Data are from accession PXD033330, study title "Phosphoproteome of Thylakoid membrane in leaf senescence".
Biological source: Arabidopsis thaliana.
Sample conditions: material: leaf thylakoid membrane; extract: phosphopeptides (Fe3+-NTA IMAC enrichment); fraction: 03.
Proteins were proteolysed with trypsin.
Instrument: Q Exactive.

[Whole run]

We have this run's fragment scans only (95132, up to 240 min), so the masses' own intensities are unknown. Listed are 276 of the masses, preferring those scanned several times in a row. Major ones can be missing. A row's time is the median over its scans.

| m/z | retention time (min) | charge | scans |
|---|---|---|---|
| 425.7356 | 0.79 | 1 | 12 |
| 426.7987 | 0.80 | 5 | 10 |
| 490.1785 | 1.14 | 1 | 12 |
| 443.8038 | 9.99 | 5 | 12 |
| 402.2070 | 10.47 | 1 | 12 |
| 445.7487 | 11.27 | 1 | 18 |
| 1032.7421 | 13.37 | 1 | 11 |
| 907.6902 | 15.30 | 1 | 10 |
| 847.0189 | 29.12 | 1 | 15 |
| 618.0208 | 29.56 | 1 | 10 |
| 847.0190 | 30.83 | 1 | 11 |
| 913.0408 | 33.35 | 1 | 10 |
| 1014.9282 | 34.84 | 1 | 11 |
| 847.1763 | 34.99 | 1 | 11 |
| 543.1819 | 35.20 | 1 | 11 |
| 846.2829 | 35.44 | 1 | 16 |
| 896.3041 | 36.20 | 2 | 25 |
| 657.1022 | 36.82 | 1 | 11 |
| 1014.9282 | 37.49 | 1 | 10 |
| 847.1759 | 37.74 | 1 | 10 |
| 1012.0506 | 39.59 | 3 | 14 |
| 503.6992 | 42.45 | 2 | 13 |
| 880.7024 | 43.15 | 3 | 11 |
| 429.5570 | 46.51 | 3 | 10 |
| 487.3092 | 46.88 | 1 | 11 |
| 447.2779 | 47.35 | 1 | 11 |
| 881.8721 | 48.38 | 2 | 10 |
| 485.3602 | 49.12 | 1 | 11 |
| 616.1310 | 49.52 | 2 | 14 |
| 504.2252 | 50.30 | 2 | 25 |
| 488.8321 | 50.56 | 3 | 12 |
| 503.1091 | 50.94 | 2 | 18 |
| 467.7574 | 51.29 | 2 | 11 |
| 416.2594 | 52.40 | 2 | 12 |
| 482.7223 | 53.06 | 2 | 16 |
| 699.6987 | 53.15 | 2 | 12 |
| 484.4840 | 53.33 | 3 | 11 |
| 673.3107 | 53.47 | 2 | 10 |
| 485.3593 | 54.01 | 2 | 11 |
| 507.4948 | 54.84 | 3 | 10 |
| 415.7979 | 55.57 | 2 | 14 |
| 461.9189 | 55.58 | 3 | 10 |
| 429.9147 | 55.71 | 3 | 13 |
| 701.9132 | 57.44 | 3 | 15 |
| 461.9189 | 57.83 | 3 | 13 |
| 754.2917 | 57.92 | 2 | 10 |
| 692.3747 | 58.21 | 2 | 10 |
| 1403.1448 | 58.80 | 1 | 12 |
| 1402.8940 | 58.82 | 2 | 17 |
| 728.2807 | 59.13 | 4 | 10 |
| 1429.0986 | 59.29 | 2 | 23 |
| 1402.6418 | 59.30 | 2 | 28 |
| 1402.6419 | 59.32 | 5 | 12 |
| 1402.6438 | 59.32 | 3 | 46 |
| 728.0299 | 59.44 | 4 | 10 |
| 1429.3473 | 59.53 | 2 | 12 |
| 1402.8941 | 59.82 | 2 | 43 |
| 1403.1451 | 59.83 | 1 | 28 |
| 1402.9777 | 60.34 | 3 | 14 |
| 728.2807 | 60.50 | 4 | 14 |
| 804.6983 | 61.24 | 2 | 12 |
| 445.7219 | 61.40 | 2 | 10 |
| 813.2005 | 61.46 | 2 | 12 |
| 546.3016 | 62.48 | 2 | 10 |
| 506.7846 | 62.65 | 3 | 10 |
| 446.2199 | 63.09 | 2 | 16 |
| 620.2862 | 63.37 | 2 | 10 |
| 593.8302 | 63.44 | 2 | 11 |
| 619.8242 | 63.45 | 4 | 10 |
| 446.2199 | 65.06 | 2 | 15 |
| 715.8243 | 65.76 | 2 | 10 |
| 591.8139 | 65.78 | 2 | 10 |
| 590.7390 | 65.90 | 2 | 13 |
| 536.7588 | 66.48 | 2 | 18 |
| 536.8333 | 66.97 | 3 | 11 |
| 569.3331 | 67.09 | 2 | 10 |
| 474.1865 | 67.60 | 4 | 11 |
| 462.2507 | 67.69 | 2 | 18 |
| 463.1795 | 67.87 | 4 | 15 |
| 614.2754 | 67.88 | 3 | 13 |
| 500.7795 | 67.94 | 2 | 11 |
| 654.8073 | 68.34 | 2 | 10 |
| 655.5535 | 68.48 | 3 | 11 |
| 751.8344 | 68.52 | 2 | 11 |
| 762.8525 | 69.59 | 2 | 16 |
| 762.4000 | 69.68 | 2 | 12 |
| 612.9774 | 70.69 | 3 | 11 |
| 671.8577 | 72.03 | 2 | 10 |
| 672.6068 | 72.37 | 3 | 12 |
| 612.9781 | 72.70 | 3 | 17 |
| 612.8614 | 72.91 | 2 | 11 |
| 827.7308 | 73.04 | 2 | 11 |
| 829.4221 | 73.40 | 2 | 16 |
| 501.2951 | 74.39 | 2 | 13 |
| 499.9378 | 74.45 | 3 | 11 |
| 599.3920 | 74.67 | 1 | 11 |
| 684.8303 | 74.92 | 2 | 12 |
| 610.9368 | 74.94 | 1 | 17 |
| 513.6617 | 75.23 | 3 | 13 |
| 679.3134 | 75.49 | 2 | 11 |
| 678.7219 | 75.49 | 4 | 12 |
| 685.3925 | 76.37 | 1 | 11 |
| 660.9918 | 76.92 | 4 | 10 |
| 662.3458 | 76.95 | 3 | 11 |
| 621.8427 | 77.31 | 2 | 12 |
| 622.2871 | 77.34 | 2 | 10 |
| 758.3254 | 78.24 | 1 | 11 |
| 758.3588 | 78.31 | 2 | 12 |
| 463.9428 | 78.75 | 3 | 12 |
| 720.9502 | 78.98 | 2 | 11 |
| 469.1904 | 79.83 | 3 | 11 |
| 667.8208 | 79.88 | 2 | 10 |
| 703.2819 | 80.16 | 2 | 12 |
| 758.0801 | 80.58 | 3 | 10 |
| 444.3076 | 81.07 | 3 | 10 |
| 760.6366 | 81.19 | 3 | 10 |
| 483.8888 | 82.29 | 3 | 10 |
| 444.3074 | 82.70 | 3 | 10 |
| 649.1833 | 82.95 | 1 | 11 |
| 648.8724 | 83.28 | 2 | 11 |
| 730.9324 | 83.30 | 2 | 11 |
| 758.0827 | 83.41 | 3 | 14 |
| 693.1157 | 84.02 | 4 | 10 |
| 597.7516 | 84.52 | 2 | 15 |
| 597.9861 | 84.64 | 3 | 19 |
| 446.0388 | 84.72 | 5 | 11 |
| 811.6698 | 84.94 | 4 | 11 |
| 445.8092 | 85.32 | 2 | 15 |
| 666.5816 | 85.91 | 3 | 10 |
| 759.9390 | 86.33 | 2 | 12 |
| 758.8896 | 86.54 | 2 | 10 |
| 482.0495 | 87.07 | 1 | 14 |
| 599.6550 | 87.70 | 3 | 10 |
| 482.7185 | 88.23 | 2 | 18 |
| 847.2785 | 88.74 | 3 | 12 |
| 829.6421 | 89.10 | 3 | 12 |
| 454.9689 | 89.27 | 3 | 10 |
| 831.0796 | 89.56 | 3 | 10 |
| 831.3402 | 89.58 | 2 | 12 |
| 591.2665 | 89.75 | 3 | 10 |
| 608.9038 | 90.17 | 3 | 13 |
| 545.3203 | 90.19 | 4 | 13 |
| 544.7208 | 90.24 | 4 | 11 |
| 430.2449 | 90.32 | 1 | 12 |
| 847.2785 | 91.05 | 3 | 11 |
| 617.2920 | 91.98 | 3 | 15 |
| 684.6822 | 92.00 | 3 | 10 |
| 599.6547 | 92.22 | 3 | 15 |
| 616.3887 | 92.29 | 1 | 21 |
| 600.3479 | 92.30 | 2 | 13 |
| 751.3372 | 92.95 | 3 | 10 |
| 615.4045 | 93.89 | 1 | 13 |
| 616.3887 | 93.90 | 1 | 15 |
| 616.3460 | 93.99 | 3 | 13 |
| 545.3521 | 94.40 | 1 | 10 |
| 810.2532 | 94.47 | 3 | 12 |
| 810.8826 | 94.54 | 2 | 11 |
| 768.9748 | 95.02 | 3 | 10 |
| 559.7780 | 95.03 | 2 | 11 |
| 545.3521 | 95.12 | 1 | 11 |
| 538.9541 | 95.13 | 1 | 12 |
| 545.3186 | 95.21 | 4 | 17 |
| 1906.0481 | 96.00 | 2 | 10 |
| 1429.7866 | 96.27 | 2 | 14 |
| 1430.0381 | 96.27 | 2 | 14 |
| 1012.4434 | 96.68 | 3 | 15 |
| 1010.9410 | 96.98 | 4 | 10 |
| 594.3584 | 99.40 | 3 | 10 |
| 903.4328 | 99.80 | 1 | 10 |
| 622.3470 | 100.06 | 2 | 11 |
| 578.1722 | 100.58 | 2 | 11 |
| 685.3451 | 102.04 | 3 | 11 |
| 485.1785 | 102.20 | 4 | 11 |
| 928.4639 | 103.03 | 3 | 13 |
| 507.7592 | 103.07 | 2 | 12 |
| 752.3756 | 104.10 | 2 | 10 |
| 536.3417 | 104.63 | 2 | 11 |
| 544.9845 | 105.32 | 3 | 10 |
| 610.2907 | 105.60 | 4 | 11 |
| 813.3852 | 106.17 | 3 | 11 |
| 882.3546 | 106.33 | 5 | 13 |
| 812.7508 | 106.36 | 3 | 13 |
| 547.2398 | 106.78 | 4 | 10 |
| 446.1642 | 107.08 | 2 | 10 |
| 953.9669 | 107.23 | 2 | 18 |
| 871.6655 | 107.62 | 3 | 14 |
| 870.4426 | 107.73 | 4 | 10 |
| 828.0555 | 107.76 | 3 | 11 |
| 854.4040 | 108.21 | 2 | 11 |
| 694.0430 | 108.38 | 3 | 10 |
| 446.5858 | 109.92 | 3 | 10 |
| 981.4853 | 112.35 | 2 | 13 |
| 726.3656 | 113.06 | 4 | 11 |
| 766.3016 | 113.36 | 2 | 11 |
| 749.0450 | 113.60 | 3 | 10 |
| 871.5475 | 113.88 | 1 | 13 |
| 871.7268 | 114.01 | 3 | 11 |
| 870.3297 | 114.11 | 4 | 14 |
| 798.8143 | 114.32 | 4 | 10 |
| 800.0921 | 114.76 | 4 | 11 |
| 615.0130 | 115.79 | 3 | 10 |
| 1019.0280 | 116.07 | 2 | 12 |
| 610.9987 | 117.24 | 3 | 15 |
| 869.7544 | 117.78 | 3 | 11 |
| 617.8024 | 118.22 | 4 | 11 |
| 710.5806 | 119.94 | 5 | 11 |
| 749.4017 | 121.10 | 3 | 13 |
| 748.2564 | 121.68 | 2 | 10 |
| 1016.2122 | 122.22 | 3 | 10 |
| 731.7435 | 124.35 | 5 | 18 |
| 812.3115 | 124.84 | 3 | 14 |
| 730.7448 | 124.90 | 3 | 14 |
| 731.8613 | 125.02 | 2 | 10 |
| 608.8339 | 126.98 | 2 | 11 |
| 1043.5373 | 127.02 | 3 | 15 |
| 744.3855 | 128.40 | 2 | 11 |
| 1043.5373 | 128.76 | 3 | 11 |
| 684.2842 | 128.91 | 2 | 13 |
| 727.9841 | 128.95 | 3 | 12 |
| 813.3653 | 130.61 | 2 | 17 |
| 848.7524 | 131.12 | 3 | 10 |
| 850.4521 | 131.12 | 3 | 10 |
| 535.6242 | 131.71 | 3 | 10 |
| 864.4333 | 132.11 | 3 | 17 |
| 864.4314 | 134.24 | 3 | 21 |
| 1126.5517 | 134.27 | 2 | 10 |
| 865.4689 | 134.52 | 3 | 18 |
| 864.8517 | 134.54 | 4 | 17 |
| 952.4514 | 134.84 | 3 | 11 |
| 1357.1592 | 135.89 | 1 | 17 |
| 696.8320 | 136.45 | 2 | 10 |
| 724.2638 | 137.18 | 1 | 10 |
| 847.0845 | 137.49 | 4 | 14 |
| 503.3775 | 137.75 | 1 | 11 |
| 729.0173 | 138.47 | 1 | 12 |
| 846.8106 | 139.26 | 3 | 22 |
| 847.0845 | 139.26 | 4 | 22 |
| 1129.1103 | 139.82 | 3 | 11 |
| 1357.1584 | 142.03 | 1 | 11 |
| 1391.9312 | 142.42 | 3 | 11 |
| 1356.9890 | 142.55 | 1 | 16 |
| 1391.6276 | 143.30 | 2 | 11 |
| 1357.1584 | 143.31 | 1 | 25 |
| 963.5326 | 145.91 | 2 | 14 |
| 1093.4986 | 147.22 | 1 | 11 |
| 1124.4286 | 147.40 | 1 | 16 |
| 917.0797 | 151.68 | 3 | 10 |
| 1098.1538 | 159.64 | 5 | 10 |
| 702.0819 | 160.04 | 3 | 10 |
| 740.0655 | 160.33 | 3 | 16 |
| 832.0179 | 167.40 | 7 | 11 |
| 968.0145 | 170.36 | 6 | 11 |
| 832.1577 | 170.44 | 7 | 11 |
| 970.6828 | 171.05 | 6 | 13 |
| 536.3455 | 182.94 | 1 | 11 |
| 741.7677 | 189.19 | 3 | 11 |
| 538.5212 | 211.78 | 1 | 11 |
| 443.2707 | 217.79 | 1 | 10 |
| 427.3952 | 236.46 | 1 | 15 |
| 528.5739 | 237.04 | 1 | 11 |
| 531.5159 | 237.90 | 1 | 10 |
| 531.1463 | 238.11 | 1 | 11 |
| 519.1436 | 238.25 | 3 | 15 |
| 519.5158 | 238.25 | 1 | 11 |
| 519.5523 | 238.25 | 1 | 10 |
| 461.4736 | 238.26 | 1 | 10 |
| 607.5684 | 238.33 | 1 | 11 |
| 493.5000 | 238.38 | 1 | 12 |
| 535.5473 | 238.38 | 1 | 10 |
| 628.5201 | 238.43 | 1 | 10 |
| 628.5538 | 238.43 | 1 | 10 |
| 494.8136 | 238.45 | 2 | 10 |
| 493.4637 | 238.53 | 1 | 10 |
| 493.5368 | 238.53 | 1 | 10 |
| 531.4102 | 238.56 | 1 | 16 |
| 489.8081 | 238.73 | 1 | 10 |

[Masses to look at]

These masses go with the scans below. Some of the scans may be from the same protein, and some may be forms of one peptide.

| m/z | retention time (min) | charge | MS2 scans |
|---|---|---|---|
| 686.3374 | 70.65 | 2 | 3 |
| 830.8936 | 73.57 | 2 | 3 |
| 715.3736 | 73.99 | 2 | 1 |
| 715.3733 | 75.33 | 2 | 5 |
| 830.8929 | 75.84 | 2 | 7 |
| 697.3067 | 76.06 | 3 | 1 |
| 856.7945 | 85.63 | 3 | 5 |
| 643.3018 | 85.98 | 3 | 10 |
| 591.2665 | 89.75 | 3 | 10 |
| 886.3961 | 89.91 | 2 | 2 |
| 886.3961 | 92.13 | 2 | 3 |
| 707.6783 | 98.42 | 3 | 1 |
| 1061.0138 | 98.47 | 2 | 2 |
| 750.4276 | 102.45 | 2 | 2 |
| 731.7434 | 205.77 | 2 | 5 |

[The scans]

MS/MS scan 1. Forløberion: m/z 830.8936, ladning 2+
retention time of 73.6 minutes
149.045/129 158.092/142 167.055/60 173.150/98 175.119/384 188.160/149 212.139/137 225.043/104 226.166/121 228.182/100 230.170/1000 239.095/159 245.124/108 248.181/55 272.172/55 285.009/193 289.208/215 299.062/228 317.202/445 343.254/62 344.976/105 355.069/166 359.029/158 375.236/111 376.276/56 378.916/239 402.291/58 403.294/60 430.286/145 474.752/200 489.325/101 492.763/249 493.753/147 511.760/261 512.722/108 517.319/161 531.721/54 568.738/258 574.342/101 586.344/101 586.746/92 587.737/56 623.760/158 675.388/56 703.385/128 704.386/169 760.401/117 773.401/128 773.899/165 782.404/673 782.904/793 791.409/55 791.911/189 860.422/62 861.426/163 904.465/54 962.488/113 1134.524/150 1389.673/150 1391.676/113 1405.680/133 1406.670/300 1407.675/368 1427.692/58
Annotation:
m/z 175.119: y(1)
m/z 375.236: y(3)
m/z 317.202: b(1)
m/z 430.286: b(2)
m/z 517.319: b(3)
m/z 574.342: b(4)
m/z 703.385: b(5)
m/z 760.401: b(6)
m/z 904.465: b(8)
m/z 158.092: y(1)-NH3
m/z 245.124: y(2)-NH3
m/z 860.422: y(10)-H3PO4
m/z 289.208: a(1)
m/z 402.291: a(2)
m/z 489.325: a(3)
m/z 675.388: a(5)
m/z 230.170: cleaved tag
Assignment: [TMT6plex]-SLSGEGGSGTGS[Phospho]LSR - low or [TMT6plex]-SLSGEGGSGT[Phospho]GSLSR - low or [TMT6plex]-SLSGEGGS[Phospho]GTGSLSR - very low
The peaks do not settle the modification site.

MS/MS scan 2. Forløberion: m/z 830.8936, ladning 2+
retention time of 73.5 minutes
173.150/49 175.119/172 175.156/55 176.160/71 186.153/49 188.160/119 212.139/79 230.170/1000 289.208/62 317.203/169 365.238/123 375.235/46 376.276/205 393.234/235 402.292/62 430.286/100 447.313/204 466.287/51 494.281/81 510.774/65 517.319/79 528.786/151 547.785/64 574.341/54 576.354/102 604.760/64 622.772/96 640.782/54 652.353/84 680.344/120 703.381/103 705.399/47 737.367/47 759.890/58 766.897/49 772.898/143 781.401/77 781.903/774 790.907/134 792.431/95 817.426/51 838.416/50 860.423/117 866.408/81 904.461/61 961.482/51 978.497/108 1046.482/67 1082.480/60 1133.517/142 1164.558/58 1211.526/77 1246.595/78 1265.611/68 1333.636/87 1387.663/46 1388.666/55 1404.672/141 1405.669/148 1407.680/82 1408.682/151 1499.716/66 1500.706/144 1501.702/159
Annotation:
m/z 175.119: y(1)
m/z 375.235: y(3)
m/z 317.203: b(1)
m/z 430.286: b(2)
m/z 517.319: b(3)
m/z 574.341: b(4)
m/z 703.381: b(5)
m/z 817.426: b(7)
m/z 904.461: b(8)
m/z 961.482: b(9)
m/z 860.423: y(10)-H3PO4
m/z 1046.482: y(12)-H3PO4
m/z 1133.517: y(13)-H3PO4
m/z 1246.595: y(14)-H3PO4
m/z 289.208: a(1)
m/z 402.292: a(2)
m/z 781.903: precursor-H3PO4^2
m/z 230.170: cleaved tag
Assignment: [TMT6plex]-SLSGEGGSGTGS[Phospho]LSR - medium or [TMT6plex]-SLSGEGGSGT[Phospho]GSLSR - very low or [TMT6plex]-SLSGEGGSGTGSLS[Phospho]R - very low
The peaks do not settle the modification site.
Apparently also in the isolation window: [TMT6plex]-YTGEGESEEAK[TMT6plex] (2+), giving y(1) 376.276, y(2) 447.313, b(2) 494.281, y(3) 576.354, b(4) 680.344, y(4) 705.399, b(5) 737.367, y(5) 792.431, b(6) 866.408, y(7) 978.497, b(8) 1082.480, y(9) 1164.558, b(9) 1211.526, y(10) 1265.611

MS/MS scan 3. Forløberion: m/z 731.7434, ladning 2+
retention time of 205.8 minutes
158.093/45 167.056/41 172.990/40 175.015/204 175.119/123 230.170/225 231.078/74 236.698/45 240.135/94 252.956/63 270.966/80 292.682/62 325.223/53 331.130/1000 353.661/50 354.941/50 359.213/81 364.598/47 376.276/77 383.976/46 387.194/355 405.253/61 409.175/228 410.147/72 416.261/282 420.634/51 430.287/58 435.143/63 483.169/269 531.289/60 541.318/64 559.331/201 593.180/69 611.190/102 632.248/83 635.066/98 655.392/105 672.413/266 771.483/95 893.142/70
Annotation: none
Assignment: no confident match

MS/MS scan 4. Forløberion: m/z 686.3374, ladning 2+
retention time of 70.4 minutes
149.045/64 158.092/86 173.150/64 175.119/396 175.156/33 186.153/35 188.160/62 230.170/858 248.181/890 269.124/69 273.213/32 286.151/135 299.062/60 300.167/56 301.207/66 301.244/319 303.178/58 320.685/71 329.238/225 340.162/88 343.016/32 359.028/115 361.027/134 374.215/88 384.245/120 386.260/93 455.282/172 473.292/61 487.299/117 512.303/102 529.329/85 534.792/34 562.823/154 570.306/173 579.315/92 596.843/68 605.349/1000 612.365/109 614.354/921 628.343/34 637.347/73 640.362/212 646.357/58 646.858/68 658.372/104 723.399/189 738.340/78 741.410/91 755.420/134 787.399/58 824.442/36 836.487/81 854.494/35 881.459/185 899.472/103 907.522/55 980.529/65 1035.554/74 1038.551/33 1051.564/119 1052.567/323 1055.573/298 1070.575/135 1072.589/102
Annotation:
m/z 175.119: y(1)
m/z 303.178: y(2)
m/z 374.215: y(3)
m/z 487.299: y(4)
m/z 329.238: b(1)
m/z 386.260: b(2)
m/z 738.340: b(5)
m/z 158.092: y(1)-NH3
m/z 286.151: y(2)-NH3
m/z 755.420: y(7)-CH4SO
m/z 455.282: b(3)-H3PO4
m/z 512.303: b(4)-H3PO4
m/z 640.362: b(5)-H3PO4
m/z 787.399: b(6)-H3PO4
m/z 301.244: a(1)
m/z 637.347: precursor-H3PO4^2
m/z 230.170: cleaved tag
Assignment: [TMT6plex]-VGS[Phospho]GQM[Oxidation]LAQR - high

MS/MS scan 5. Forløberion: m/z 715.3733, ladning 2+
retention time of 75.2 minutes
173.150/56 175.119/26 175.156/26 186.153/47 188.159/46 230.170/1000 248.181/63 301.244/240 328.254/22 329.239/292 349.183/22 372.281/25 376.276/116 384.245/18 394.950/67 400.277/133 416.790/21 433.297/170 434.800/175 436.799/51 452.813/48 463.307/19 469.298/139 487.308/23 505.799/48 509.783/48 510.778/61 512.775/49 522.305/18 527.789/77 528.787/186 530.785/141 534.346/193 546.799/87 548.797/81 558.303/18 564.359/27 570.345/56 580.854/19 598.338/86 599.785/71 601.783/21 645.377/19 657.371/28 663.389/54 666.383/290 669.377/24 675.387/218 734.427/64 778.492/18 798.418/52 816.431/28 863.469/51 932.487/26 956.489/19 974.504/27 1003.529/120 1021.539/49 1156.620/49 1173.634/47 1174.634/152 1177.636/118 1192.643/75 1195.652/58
Annotation:
m/z 376.276: y(1)
m/z 433.297: y(2)
m/z 534.346: y(3)
m/z 663.389: y(4)
m/z 734.427: y(5)
m/z 863.469: y(6)
m/z 329.239: b(1)
m/z 400.277: b(2)
m/z 645.377: y(4)-H2O
m/z 932.487: y(7)-H3PO4
m/z 1003.529: y(8)-H3PO4
m/z 469.298: b(3)-H3PO4
m/z 598.338: b(4)-H3PO4
m/z 669.377: b(5)-H3PO4
m/z 798.418: b(6)-H3PO4
m/z 956.489: b(8)-H3PO4
m/z 301.244: a(1)
m/z 372.281: a(2)
m/z 666.383: precursor-H3PO4^2
m/z 230.170: cleaved tag
Assignment: [TMT6plex]-VAS[Phospho]EAETGK[TMT6plex] - high

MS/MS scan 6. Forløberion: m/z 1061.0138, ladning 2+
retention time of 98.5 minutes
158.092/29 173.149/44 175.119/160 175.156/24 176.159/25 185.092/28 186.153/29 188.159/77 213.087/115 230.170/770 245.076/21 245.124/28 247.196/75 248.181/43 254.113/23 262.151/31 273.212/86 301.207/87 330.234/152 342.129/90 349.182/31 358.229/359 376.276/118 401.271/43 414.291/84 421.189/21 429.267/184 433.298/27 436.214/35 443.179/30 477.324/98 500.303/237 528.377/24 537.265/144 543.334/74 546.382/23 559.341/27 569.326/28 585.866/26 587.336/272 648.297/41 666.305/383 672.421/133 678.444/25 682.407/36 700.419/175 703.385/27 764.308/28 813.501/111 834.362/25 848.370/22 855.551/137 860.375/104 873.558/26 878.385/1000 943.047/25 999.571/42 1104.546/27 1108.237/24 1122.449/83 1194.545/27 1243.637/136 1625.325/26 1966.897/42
Annotation:
m/z 175.119: y(1)
m/z 262.151: y(2)
m/z 349.182: y(3)
m/z 436.214: y(4)
m/z 537.265: y(5)
m/z 666.305: y(6)
m/z 878.385: y(8)
m/z 1122.449: y(10)
m/z 358.229: b(1)
m/z 429.267: b(2)
m/z 500.303: b(3)
m/z 587.336: b(4)
m/z 700.419: b(5)
m/z 813.501: b(6)
m/z 999.571: b(8)
m/z 1243.637: b(10)
m/z 158.092: y(1)-NH3
m/z 245.124: y(2)-NH3
m/z 648.297: y(6)-H2O
m/z 764.308: y(7)-NH3
m/z 860.375: y(8)-H2O
m/z 569.326: b(4)-H2O
m/z 682.407: b(5)-H2O
m/z 330.234: a(1)
m/z 401.271: a(2)
m/z 559.341: a(4)
m/z 672.421: a(5)
m/z 185.092: int DP-CO
m/z 213.087: int DP
m/z 245.076: int DE
m/z 342.129: int EDP
m/z 443.179: int PDET
m/z 230.170: cleaved tag
Assignment: [TMT6plex]-QAASLLADEDPDETSSSR - high

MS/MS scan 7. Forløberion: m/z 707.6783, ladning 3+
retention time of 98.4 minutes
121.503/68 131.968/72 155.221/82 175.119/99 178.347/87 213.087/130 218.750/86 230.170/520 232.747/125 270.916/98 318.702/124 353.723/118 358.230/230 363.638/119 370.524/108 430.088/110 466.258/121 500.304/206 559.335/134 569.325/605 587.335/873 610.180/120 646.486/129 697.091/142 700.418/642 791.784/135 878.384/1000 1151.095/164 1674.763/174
The same neutral mass as scan 6, in a different charge state and at about the same time. The peaks in common include that scan's b(1), b(3), b(4), b(5), y(1) and y(8).
Annotation:
m/z 175.119: y(1)
m/z 878.384: y(8)
m/z 358.230: b(1)
m/z 500.304: b(3)
m/z 587.335: b(4)
m/z 700.418: b(5)
m/z 1674.763: y(16)-H2O
m/z 569.325: b(4)-H2O
m/z 213.087: int DP
m/z 230.170: cleaved tag
Assignment: [TMT6plex]-QAASLLADEDPDETSSSR - fairly high

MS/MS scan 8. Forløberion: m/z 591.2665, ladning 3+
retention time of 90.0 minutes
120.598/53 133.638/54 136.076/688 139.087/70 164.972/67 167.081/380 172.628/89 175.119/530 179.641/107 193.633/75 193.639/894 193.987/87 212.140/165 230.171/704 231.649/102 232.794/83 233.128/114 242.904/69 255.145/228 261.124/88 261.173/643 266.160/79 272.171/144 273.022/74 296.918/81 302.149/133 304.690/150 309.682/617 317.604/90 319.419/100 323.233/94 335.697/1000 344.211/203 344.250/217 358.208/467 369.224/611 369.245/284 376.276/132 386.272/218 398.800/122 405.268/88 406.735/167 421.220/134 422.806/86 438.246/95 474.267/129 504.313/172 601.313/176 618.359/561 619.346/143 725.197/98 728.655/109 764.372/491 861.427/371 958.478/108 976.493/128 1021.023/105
Annotation:
m/z 175.119: y(1)
m/z 272.171: y(2)
m/z 369.224: y(3)
m/z 386.272: b(1)
m/z 193.639: b(1)^2
m/z 255.145: y(2)-NH3
m/z 438.246: y(4)-H3PO4
m/z 601.313: y(5)-H3PO4
m/z 764.372: y(6)-H3PO4
m/z 861.427: y(7)-H3PO4
m/z 958.478: y(8)-H3PO4
m/z 618.359: b(3)-H3PO4
m/z 309.682: b(3)-H3PO4^2
m/z 358.208: b(4)-H3PO4^2
m/z 406.735: b(5)-H3PO4^2
m/z 233.128: int PY-CO
m/z 261.124: int PY
m/z 136.076: imm(Y)
m/z 230.171: cleaved tag
Assignment: [TMT6plex]-RYS[Phospho]PPYYS[Phospho]PPR - high

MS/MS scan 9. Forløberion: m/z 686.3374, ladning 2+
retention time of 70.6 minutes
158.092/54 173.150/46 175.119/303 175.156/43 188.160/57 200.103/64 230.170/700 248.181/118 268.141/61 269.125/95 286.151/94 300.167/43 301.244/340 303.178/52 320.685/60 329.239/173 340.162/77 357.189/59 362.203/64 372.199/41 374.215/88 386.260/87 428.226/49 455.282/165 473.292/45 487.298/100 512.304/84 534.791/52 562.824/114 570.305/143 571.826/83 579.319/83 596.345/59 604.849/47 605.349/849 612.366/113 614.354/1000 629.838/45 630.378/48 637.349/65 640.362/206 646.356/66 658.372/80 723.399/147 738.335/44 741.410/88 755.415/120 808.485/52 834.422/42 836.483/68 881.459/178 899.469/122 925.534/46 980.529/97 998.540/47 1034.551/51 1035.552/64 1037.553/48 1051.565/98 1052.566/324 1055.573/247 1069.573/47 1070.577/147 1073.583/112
Same precursor as scan 4 and at about the same time. Shared peaks include that scan's b(1), b(2), b(5), y(1), y(2), y(3) and y(4).
Annotation:
m/z 175.119: y(1)
m/z 303.178: y(2)
m/z 374.215: y(3)
m/z 487.298: y(4)
m/z 329.239: b(1)
m/z 386.260: b(2)
m/z 738.335: b(5)
m/z 158.092: y(1)-NH3
m/z 286.151: y(2)-NH3
m/z 357.189: y(3)-NH3
m/z 755.415: y(7)-CH4SO
m/z 455.282: b(3)-H3PO4
m/z 512.304: b(4)-H3PO4
m/z 640.362: b(5)-H3PO4
m/z 301.244: a(1)
m/z 637.349: precursor-H3PO4^2
m/z 230.170: cleaved tag
Assignment: [TMT6plex]-VGS[Phospho]GQM[Oxidation]LAQR - high

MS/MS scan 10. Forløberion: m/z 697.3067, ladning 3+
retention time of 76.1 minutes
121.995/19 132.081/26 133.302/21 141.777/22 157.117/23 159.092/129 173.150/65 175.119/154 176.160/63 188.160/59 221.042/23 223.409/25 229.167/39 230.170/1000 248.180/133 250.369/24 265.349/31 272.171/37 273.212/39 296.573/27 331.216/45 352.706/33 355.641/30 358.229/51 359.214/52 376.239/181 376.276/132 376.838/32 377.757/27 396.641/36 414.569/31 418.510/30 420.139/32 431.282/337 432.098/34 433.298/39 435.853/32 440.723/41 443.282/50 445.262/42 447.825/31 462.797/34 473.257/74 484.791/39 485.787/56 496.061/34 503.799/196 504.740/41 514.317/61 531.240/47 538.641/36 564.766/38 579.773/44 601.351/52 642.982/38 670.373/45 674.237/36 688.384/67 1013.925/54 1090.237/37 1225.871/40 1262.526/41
Annotation:
m/z 175.119: y(1)
m/z 272.171: y(2)
m/z 443.282: b(3)
m/z 514.317: b(4)
m/z 601.351: b(5)
m/z 688.384: b(6)
m/z 670.373: b(6)-H2O
m/z 273.212: a(1)
m/z 159.092: imm(W)
m/z 230.170: cleaved tag
Assignment: [TMT6plex]-AAAASSWSDNSGTESS[Phospho]PR - very low or [TMT6plex]-AAAASSWSDNSGTES[Phospho]SPR - very low or [TMT6plex]-AAAASSWSDNSGT[Phospho]ESSPR - very low or [TMT6plex]-AAAASSWSDNS[Phospho]GTESSPR - very low
The peaks do not settle the modification site.

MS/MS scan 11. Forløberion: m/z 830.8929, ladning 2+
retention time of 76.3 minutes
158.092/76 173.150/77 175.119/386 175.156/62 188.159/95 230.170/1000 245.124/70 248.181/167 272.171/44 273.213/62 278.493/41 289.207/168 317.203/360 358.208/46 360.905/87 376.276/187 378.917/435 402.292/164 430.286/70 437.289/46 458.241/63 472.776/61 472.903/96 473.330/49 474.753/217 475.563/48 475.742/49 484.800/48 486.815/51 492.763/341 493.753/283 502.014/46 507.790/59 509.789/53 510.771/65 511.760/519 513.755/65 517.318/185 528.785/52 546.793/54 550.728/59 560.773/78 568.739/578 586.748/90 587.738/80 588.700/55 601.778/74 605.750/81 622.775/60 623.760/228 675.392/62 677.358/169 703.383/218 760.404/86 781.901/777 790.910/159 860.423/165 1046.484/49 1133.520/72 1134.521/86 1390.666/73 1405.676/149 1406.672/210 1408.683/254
Annotation:
m/z 175.119: y(1)
m/z 677.358: y(7)
m/z 317.203: b(1)
m/z 430.286: b(2)
m/z 517.318: b(3)
m/z 703.383: b(5)
m/z 760.404: b(6)
m/z 158.092: y(1)-NH3
m/z 245.124: y(2)-NH3
m/z 358.208: y(3)-NH3
m/z 860.423: y(10)-H3PO4
m/z 1046.484: y(12)-H3PO4
m/z 1133.520: y(13)-H3PO4
m/z 289.207: a(1)
m/z 402.292: a(2)
m/z 675.392: a(5)
m/z 781.901: precursor-H3PO4^2
m/z 230.170: cleaved tag
m/z 1134.521: y(13)-H3PO4 isotope
Assignment: [TMT6plex]-SLSGEGGS[Phospho]GTGSLSR - high

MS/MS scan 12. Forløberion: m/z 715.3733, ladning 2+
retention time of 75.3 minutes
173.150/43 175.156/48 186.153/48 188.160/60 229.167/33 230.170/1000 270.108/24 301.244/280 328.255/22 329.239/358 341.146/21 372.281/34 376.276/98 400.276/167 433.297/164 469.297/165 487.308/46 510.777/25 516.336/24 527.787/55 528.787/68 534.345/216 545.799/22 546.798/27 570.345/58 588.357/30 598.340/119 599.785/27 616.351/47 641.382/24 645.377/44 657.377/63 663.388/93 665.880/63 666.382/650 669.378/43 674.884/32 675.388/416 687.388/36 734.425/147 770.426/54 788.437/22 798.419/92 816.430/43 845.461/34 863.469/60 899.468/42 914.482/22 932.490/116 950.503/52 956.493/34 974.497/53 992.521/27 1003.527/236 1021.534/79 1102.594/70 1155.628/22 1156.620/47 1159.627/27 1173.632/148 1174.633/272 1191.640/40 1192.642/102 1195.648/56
The same precursor as scan 5 and at about the same time. Shared peaks include that scan's b(1), b(2), y(1), y(2), y(3), y(4), y(5) and y(6).
Annotation:
m/z 376.276: y(1)
m/z 433.297: y(2)
m/z 534.345: y(3)
m/z 663.388: y(4)
m/z 734.425: y(5)
m/z 863.469: y(6)
m/z 329.239: b(1)
m/z 400.276: b(2)
m/z 516.336: y(3)-H2O
m/z 645.377: y(4)-H2O
m/z 845.461: y(6)-H2O
m/z 932.490: y(7)-H3PO4
m/z 1003.527: y(8)-H3PO4
m/z 469.297: b(3)-H3PO4
m/z 598.340: b(4)-H3PO4
m/z 669.378: b(5)-H3PO4
m/z 798.419: b(6)-H3PO4
m/z 899.468: b(7)-H3PO4
m/z 956.493: b(8)-H3PO4
m/z 301.244: a(1)
m/z 372.281: a(2)
m/z 666.382: precursor-H3PO4^2
m/z 230.170: cleaved tag
Assignment: [TMT6plex]-VAS[Phospho]EAETGK[TMT6plex] - high

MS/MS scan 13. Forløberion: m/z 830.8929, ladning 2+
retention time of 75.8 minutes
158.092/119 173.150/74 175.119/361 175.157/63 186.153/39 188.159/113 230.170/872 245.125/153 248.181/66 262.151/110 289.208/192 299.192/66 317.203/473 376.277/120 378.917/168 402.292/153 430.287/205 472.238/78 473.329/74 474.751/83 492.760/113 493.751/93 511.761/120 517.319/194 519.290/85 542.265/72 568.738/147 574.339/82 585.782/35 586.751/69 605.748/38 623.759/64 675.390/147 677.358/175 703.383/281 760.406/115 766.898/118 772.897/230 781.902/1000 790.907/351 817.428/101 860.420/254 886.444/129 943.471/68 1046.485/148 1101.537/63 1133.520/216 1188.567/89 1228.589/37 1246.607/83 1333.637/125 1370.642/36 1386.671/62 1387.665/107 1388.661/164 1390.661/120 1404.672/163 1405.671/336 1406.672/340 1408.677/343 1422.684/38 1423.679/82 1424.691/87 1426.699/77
The same precursor as scan 11 and at about the same time. Shared peaks include that scan's b(1), b(2), b(3), b(5), b(6), y(1) and y(7).
Annotation:
m/z 175.119: y(1)
m/z 262.151: y(2)
m/z 519.290: y(5)
m/z 677.358: y(7)
m/z 317.203: b(1)
m/z 430.287: b(2)
m/z 517.319: b(3)
m/z 574.339: b(4)
m/z 703.383: b(5)
m/z 760.406: b(6)
m/z 817.428: b(7)
m/z 158.092: y(1)-NH3
m/z 245.125: y(2)-NH3
m/z 860.420: y(10)-H3PO4
m/z 1046.485: y(12)-H3PO4
m/z 1133.520: y(13)-H3PO4
m/z 1246.607: y(14)-H3PO4
m/z 886.444: b(8)-H3PO4
m/z 943.471: b(9)-H3PO4
m/z 1101.537: b(11)-H3PO4
m/z 1188.567: b(12)-H3PO4
m/z 289.208: a(1)
m/z 402.292: a(2)
m/z 675.390: a(5)
m/z 781.902: precursor-H3PO4^2
m/z 230.170: cleaved tag
Assignment: [TMT6plex]-SLSGEGGS[Phospho]GTGSLSR - high

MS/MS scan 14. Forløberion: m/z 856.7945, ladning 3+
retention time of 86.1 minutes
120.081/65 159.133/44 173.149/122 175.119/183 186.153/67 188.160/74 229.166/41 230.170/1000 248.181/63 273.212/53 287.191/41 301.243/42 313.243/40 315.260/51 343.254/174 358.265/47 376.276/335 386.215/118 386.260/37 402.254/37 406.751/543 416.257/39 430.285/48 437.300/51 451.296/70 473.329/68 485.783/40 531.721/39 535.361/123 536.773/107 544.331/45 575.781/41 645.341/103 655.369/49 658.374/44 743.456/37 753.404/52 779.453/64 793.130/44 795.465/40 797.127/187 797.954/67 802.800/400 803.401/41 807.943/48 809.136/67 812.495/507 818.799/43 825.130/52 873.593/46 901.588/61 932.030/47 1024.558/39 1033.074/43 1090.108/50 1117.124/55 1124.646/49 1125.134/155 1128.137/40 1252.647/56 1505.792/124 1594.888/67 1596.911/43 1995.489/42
Annotation:
m/z 376.276: y(1)
m/z 343.254: b(1)
m/z 430.285: b(2)
m/z 544.331: b(3)
m/z 901.588: b(4)
m/z 451.296: b(4)^2
m/z 358.265: y(1)-H2O
m/z 812.495: y(6)-H3PO4
m/z 406.751: y(6)-H3PO4^2
m/z 1594.888: b(11)-CH4SO
m/z 315.260: a(1)
m/z 873.593: a(4)
m/z 230.170: cleaved tag
Assignment: [TMT6plex]-LSNK[TMT6plex]PVGM[Oxidation]NQDGPGS[Phospho]RK[TMT6plex] - fairly high

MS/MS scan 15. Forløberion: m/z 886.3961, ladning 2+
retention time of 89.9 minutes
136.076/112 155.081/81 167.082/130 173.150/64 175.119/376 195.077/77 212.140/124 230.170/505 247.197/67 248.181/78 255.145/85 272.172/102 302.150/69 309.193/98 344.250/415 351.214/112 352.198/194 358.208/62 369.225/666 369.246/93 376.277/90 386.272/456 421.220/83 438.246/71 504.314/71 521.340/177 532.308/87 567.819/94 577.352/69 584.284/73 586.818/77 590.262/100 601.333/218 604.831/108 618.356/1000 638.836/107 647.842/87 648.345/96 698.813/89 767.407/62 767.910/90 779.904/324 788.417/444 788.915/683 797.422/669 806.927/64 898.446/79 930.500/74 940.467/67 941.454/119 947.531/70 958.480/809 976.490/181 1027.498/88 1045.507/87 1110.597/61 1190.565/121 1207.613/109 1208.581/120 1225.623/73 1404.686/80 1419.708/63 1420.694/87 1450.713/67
The same neutral mass as scan 8, in a different charge state and at about the same time. Recurring here: that scan's b(1), y(1), y(2) and y(3).
Annotation:
m/z 175.119: y(1)
m/z 272.172: y(2)
m/z 369.225: y(3)
m/z 386.272: b(1)
m/z 255.145: y(2)-NH3
m/z 351.214: y(3)-H2O
m/z 352.198: y(3)-NH3
m/z 438.246: y(4)-H3PO4
m/z 958.480: y(8)-H3PO4
m/z 532.308: b(2)-NH3
m/z 618.356: b(3)-H3PO4
m/z 521.340: a(2)
m/z 136.076: imm(Y)
m/z 230.170: cleaved tag
Assignment: [TMT6plex]-RYS[Phospho]PPYYS[Phospho]PPR - high

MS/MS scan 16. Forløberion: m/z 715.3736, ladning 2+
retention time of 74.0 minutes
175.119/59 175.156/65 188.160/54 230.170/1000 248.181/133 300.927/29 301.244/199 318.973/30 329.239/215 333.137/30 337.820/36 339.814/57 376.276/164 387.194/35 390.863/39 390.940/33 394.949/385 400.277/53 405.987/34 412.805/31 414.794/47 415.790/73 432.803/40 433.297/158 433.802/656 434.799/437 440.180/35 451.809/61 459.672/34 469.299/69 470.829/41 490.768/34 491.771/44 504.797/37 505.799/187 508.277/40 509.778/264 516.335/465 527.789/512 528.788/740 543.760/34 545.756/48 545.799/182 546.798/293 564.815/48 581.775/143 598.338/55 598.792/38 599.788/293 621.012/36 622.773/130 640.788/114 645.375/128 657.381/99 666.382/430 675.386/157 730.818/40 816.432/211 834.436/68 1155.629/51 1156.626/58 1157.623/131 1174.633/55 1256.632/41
The same precursor as scan 5. A modification may sit on another residue here, which would move the fragments between the two sites. Shared peaks include scan 5's b(1), b(2), y(1) and y(2).
Annotation:
m/z 376.276: y(1)
m/z 433.297: y(2)
m/z 329.239: b(1)
m/z 400.277: b(2)
m/z 816.432: b(6)
m/z 516.335: y(3)-H3PO4
m/z 645.375: y(4)-H3PO4
m/z 469.299: b(3)-H2O
m/z 598.338: b(4)-H2O
m/z 301.244: a(1)
m/z 666.382: precursor-H3PO4^2
m/z 230.170: cleaved tag
Assignment: [TMT6plex]-VASEAET[Phospho]GK[TMT6plex] - high

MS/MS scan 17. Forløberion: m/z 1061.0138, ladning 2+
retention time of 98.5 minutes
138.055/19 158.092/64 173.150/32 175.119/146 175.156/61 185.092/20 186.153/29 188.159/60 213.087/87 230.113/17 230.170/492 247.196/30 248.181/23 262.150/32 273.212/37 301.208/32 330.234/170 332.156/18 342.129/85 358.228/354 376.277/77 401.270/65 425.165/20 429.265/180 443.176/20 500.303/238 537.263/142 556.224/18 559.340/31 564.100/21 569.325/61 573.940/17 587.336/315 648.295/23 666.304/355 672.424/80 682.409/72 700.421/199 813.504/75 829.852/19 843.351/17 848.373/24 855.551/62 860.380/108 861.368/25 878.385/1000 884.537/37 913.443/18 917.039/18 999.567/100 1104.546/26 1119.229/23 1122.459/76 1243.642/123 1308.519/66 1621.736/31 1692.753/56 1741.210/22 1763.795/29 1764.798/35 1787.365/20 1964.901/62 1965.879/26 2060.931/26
Same precursor as scan 6 and at about the same time. Recurring here: that scan's b(8), b(10), y(1), y(2), y(5), y(6), y(8) and y(10).
Annotation:
m/z 175.119: y(1)
m/z 262.150: y(2)
m/z 537.263: y(5)
m/z 666.304: y(6)
m/z 878.385: y(8)
m/z 1122.459: y(10)
m/z 1308.519: y(12)
m/z 1692.753: y(16)
m/z 1763.795: y(17)
m/z 358.228: b(1)
m/z 429.265: b(2)
m/z 500.303: b(3)
m/z 587.336: b(4)
m/z 700.421: b(5)
m/z 813.504: b(6)
m/z 884.537: b(7)
m/z 999.567: b(8)
m/z 1243.642: b(10)
m/z 158.092: y(1)-NH3
m/z 332.156: y(3)-NH3
m/z 648.295: y(6)-H2O
m/z 860.380: y(8)-H2O
m/z 569.325: b(4)-H2O
m/z 682.409: b(5)-H2O
m/z 330.234: a(1)
m/z 401.270: a(2)
m/z 559.340: a(4)
m/z 672.424: a(5)
m/z 185.092: int DP-CO
m/z 213.087: int DP
m/z 230.113: int AAS
m/z 342.129: int EDP
m/z 443.176: int PDET
m/z 230.170: cleaved tag
m/z 1764.798: y(17) isotope
Assignment: [TMT6plex]-QAASLLADEDPDETSSSR - high

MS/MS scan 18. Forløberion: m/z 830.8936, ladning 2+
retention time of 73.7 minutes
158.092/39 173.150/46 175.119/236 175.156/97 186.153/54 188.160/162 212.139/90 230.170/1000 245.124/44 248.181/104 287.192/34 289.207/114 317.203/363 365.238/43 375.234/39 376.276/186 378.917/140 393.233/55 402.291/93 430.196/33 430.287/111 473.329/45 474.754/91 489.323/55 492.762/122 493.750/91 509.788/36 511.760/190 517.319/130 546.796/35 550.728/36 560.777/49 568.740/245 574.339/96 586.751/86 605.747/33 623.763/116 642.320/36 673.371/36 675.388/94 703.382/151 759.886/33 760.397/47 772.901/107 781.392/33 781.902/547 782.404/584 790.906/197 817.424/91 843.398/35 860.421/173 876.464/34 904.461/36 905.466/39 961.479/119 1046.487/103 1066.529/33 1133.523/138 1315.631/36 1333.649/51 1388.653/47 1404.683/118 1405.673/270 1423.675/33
The same precursor as scan 11, but 3 min earlier. A modification may sit on another residue here, which would move the fragments between the two sites. Recurring here: that scan's b(1), b(2), b(3), b(5), b(6) and y(1).
Annotation:
m/z 175.119: y(1)
m/z 375.234: y(3)
m/z 317.203: b(1)
m/z 430.287: b(2)
m/z 517.319: b(3)
m/z 574.339: b(4)
m/z 703.382: b(5)
m/z 760.397: b(6)
m/z 817.424: b(7)
m/z 904.461: b(8)
m/z 961.479: b(9)
m/z 158.092: y(1)-NH3
m/z 245.124: y(2)-NH3
m/z 860.421: y(10)-H3PO4
m/z 1046.487: y(12)-H3PO4
m/z 1133.523: y(13)-H3PO4
m/z 289.207: a(1)
m/z 402.291: a(2)
m/z 489.323: a(3)
m/z 675.388: a(5)
m/z 876.464: a(8)
m/z 781.902: precursor-H3PO4^2
m/z 230.170: cleaved tag
m/z 782.404: precursor-H3PO4^2 isotope
m/z 905.466: b(8) isotope
Assignment: [TMT6plex]-SLSGEGGSGTGS[Phospho]LSR - low or [TMT6plex]-SLSGEGGSGT[Phospho]GSLSR - low
The peaks do not settle the modification site.

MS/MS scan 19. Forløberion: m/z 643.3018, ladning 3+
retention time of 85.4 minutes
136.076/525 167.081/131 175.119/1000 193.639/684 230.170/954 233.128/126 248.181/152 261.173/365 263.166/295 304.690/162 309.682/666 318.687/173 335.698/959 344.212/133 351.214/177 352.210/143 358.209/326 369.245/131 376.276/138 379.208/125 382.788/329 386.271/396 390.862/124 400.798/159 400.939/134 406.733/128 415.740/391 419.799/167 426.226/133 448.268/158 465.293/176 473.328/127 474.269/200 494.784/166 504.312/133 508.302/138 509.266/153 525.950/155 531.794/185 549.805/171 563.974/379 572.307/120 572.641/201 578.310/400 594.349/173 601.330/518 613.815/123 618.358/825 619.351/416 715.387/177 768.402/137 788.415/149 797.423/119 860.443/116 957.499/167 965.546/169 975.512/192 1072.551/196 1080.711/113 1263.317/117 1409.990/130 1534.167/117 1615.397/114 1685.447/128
Annotation:
m/z 175.119: y(1)
m/z 263.166: y(4)^2
m/z 386.271: b(1)
m/z 193.639: b(1)^2
m/z 508.302: y(4)-NH3
m/z 594.349: y(5)-H3PO4
m/z 379.208: y(6)-H3PO4^2
m/z 509.266: y(8)-H3PO4^2
m/z 618.358: b(3)-H3PO4
m/z 309.682: b(3)-H3PO4^2
m/z 358.209: b(4)-H3PO4^2
m/z 406.733: b(5)-H3PO4^2
m/z 975.512: b(6)-H3PO4
m/z 351.214: int PPR
m/z 136.076: imm(Y)
m/z 230.170: cleaved tag
Assignment: [TMT6plex]-RYS[Phospho]PPYYS[Phospho]PPRR - very low

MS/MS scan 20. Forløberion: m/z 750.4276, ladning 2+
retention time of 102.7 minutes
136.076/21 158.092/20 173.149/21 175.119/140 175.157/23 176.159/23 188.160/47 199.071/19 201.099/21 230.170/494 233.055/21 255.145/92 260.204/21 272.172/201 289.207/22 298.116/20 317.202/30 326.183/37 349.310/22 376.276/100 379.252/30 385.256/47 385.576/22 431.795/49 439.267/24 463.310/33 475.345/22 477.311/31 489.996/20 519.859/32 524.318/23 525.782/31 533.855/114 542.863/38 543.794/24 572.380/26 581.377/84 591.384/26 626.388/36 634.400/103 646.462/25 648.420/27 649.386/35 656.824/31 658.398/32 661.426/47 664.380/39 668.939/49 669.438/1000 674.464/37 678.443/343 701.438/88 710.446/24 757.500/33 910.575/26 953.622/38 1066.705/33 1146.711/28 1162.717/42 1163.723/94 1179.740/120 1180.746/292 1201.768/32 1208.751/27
Annotation:
m/z 175.119: y(1)
m/z 272.172: y(2)
m/z 385.256: y(3)
m/z 317.202: b(1)
m/z 674.464: b(2)
m/z 158.092: y(1)-NH3
m/z 255.145: y(2)-NH3
m/z 581.377: y(5)-CH4SO
m/z 757.500: b(3)-H3PO4
m/z 289.207: a(1)
m/z 646.462: a(2)
m/z 701.438: precursor-H3PO4^2
m/z 230.170: cleaved tag
Assignment: [TMT6plex]-SK[TMT6plex]T[Phospho]M[Oxidation]LLPR - fairly high

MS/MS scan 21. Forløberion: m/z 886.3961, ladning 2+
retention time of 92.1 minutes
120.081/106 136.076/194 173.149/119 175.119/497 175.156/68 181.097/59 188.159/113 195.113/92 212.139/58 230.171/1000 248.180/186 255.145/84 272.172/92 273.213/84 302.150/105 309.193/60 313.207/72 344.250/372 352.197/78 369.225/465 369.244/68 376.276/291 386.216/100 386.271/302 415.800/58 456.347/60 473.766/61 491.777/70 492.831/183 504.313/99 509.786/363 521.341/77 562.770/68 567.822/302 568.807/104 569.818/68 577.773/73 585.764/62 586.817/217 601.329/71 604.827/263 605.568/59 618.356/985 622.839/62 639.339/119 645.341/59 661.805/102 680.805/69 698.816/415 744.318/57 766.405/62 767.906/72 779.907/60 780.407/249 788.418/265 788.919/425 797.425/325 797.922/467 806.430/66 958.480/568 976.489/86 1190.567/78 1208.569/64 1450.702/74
Same precursor as scan 15, but 2 min later. The peaks in common include that scan's b(1), y(1), y(2) and y(3).
Annotation:
m/z 175.119: y(1)
m/z 272.172: y(2)
m/z 369.225: y(3)
m/z 386.271: b(1)
m/z 255.145: y(2)-NH3
m/z 352.197: y(3)-NH3
m/z 958.480: y(8)-H3PO4
m/z 618.356: b(3)-H3PO4
m/z 521.341: a(2)
m/z 136.076: imm(Y)
m/z 230.171: cleaved tag
Assignment: [TMT6plex]-RYS[Phospho]PPYYS[Phospho]PPR - high

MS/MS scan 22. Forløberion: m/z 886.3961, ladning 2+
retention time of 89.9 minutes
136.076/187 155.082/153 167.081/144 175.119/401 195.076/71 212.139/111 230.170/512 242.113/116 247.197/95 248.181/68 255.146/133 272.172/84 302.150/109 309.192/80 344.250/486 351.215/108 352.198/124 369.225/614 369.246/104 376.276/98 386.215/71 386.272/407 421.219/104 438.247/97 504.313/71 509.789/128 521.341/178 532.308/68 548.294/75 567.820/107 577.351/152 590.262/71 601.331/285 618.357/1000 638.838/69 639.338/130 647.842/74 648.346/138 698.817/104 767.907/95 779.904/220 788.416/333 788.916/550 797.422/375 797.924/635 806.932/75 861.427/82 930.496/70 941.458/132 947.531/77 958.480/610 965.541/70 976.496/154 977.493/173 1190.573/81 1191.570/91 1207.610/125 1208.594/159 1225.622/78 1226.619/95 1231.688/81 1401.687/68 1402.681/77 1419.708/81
Same precursor as scan 15 and at about the same time. Recurring here: scan 15's b(1), y(1), y(2) and y(3).
Annotation:
m/z 175.119: y(1)
m/z 272.172: y(2)
m/z 369.225: y(3)
m/z 386.272: b(1)
m/z 255.146: y(2)-NH3
m/z 351.215: y(3)-H2O
m/z 352.198: y(3)-NH3
m/z 438.247: y(4)-H3PO4
m/z 861.427: y(7)-H3PO4
m/z 958.480: y(8)-H3PO4
m/z 532.308: b(2)-NH3
m/z 618.357: b(3)-H3PO4
m/z 521.341: a(2)
m/z 136.076: imm(Y)
m/z 230.170: cleaved tag
Assignment: [TMT6plex]-RYS[Phospho]PPYYS[Phospho]PPR - high

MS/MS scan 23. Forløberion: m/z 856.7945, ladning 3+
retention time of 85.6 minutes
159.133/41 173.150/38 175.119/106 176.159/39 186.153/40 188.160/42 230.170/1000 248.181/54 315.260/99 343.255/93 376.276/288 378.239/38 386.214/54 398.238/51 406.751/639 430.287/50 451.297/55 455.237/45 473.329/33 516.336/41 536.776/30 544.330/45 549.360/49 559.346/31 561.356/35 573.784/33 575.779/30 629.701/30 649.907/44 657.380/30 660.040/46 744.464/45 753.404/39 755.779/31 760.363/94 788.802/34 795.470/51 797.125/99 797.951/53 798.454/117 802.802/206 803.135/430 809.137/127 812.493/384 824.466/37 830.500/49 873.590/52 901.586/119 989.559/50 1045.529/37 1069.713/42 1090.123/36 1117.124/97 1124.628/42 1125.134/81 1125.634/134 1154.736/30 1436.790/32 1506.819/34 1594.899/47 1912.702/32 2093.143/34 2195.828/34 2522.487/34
Same precursor as scan 14. Recurring here: that scan's b(1), b(2), b(3), b(4), b(4)^2 and y(1).
Annotation:
m/z 376.276: y(1)
m/z 343.255: b(1)
m/z 430.287: b(2)
m/z 544.330: b(3)
m/z 901.586: b(4)
m/z 451.297: b(4)^2
m/z 549.360: b(6)^2
m/z 1154.736: b(7)
m/z 378.239: y(5)-H3PO4^2
m/z 812.493: y(6)-H3PO4
m/z 406.751: y(6)-H3PO4^2
m/z 1594.899: b(11)-CH4SO
m/z 315.260: a(1)
m/z 516.336: a(3)
m/z 873.590: a(4)
m/z 230.170: cleaved tag
Assignment: [TMT6plex]-LSNK[TMT6plex]PVGM[Oxidation]NQDGPGS[Phospho]RK[TMT6plex] - high

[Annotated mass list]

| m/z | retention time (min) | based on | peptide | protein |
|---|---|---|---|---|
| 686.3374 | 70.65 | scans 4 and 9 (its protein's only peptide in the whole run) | [TMT6plex]-VGS[Phospho]GQM[Oxidation]LAQR | Protein kinase domain-containing protein (A0A178UE09) (rests on one peptide) |
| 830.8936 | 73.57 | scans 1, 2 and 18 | [TMT6plex]-SLSGEGGSGTGS[Phospho]LSR (site uncertain) | EIN2 |
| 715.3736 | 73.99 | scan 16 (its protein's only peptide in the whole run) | [TMT6plex]-VASEAET[Phospho]GK[TMT6plex] | CBSCBSPB1 (rests on one peptide) |
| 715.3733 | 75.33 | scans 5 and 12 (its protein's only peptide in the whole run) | [TMT6plex]-VAS[Phospho]EAETGK[TMT6plex] | CBSCBSPB1 (rests on one peptide) |
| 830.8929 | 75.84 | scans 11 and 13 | [TMT6plex]-SLSGEGGS[Phospho]GTGSLSR | EIN2 |
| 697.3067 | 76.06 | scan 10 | [TMT6plex]-AAAASSWSDNSGTESS[Phospho]PR (only a guess) | DRP2B, if the peptide is right |
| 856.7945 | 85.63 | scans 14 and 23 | [TMT6plex]-LSNK[TMT6plex]PVGM[Oxidation]NQDGPGS[Phospho]RK[TMT6plex] | EIN2 |
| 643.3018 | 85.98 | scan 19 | [TMT6plex]-RYS[Phospho]PPYYS[Phospho]PPRR (only a guess) | SCL30, if the peptide is right |
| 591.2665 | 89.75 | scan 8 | [TMT6plex]-RYS[Phospho]PPYYS[Phospho]PPR | SCL30 |
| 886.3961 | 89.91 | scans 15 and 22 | [TMT6plex]-RYS[Phospho]PPYYS[Phospho]PPR | SCL30 |
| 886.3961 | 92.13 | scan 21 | [TMT6plex]-RYS[Phospho]PPYYS[Phospho]PPR | SCL30 |
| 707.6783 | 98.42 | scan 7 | [TMT6plex]-QAASLLADEDPDETSSSR | DRP2B |
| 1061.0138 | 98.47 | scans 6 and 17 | [TMT6plex]-QAASLLADEDPDETSSSR | DRP2B |
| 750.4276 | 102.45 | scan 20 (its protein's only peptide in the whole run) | [TMT6plex]-SK[TMT6plex]T[Phospho]M[Oxidation]LLPR | XI-K (rests on one peptide) |
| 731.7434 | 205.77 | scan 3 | no label | - |

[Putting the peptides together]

- Scans 1, 2, 11, 13, 14, 18 and 23: 2 peptides of Ethylene-insensitive protein 2 (EIN2, Q9S814). These scans cover residues 648-662 and 1269-1285 of its 1294 residues.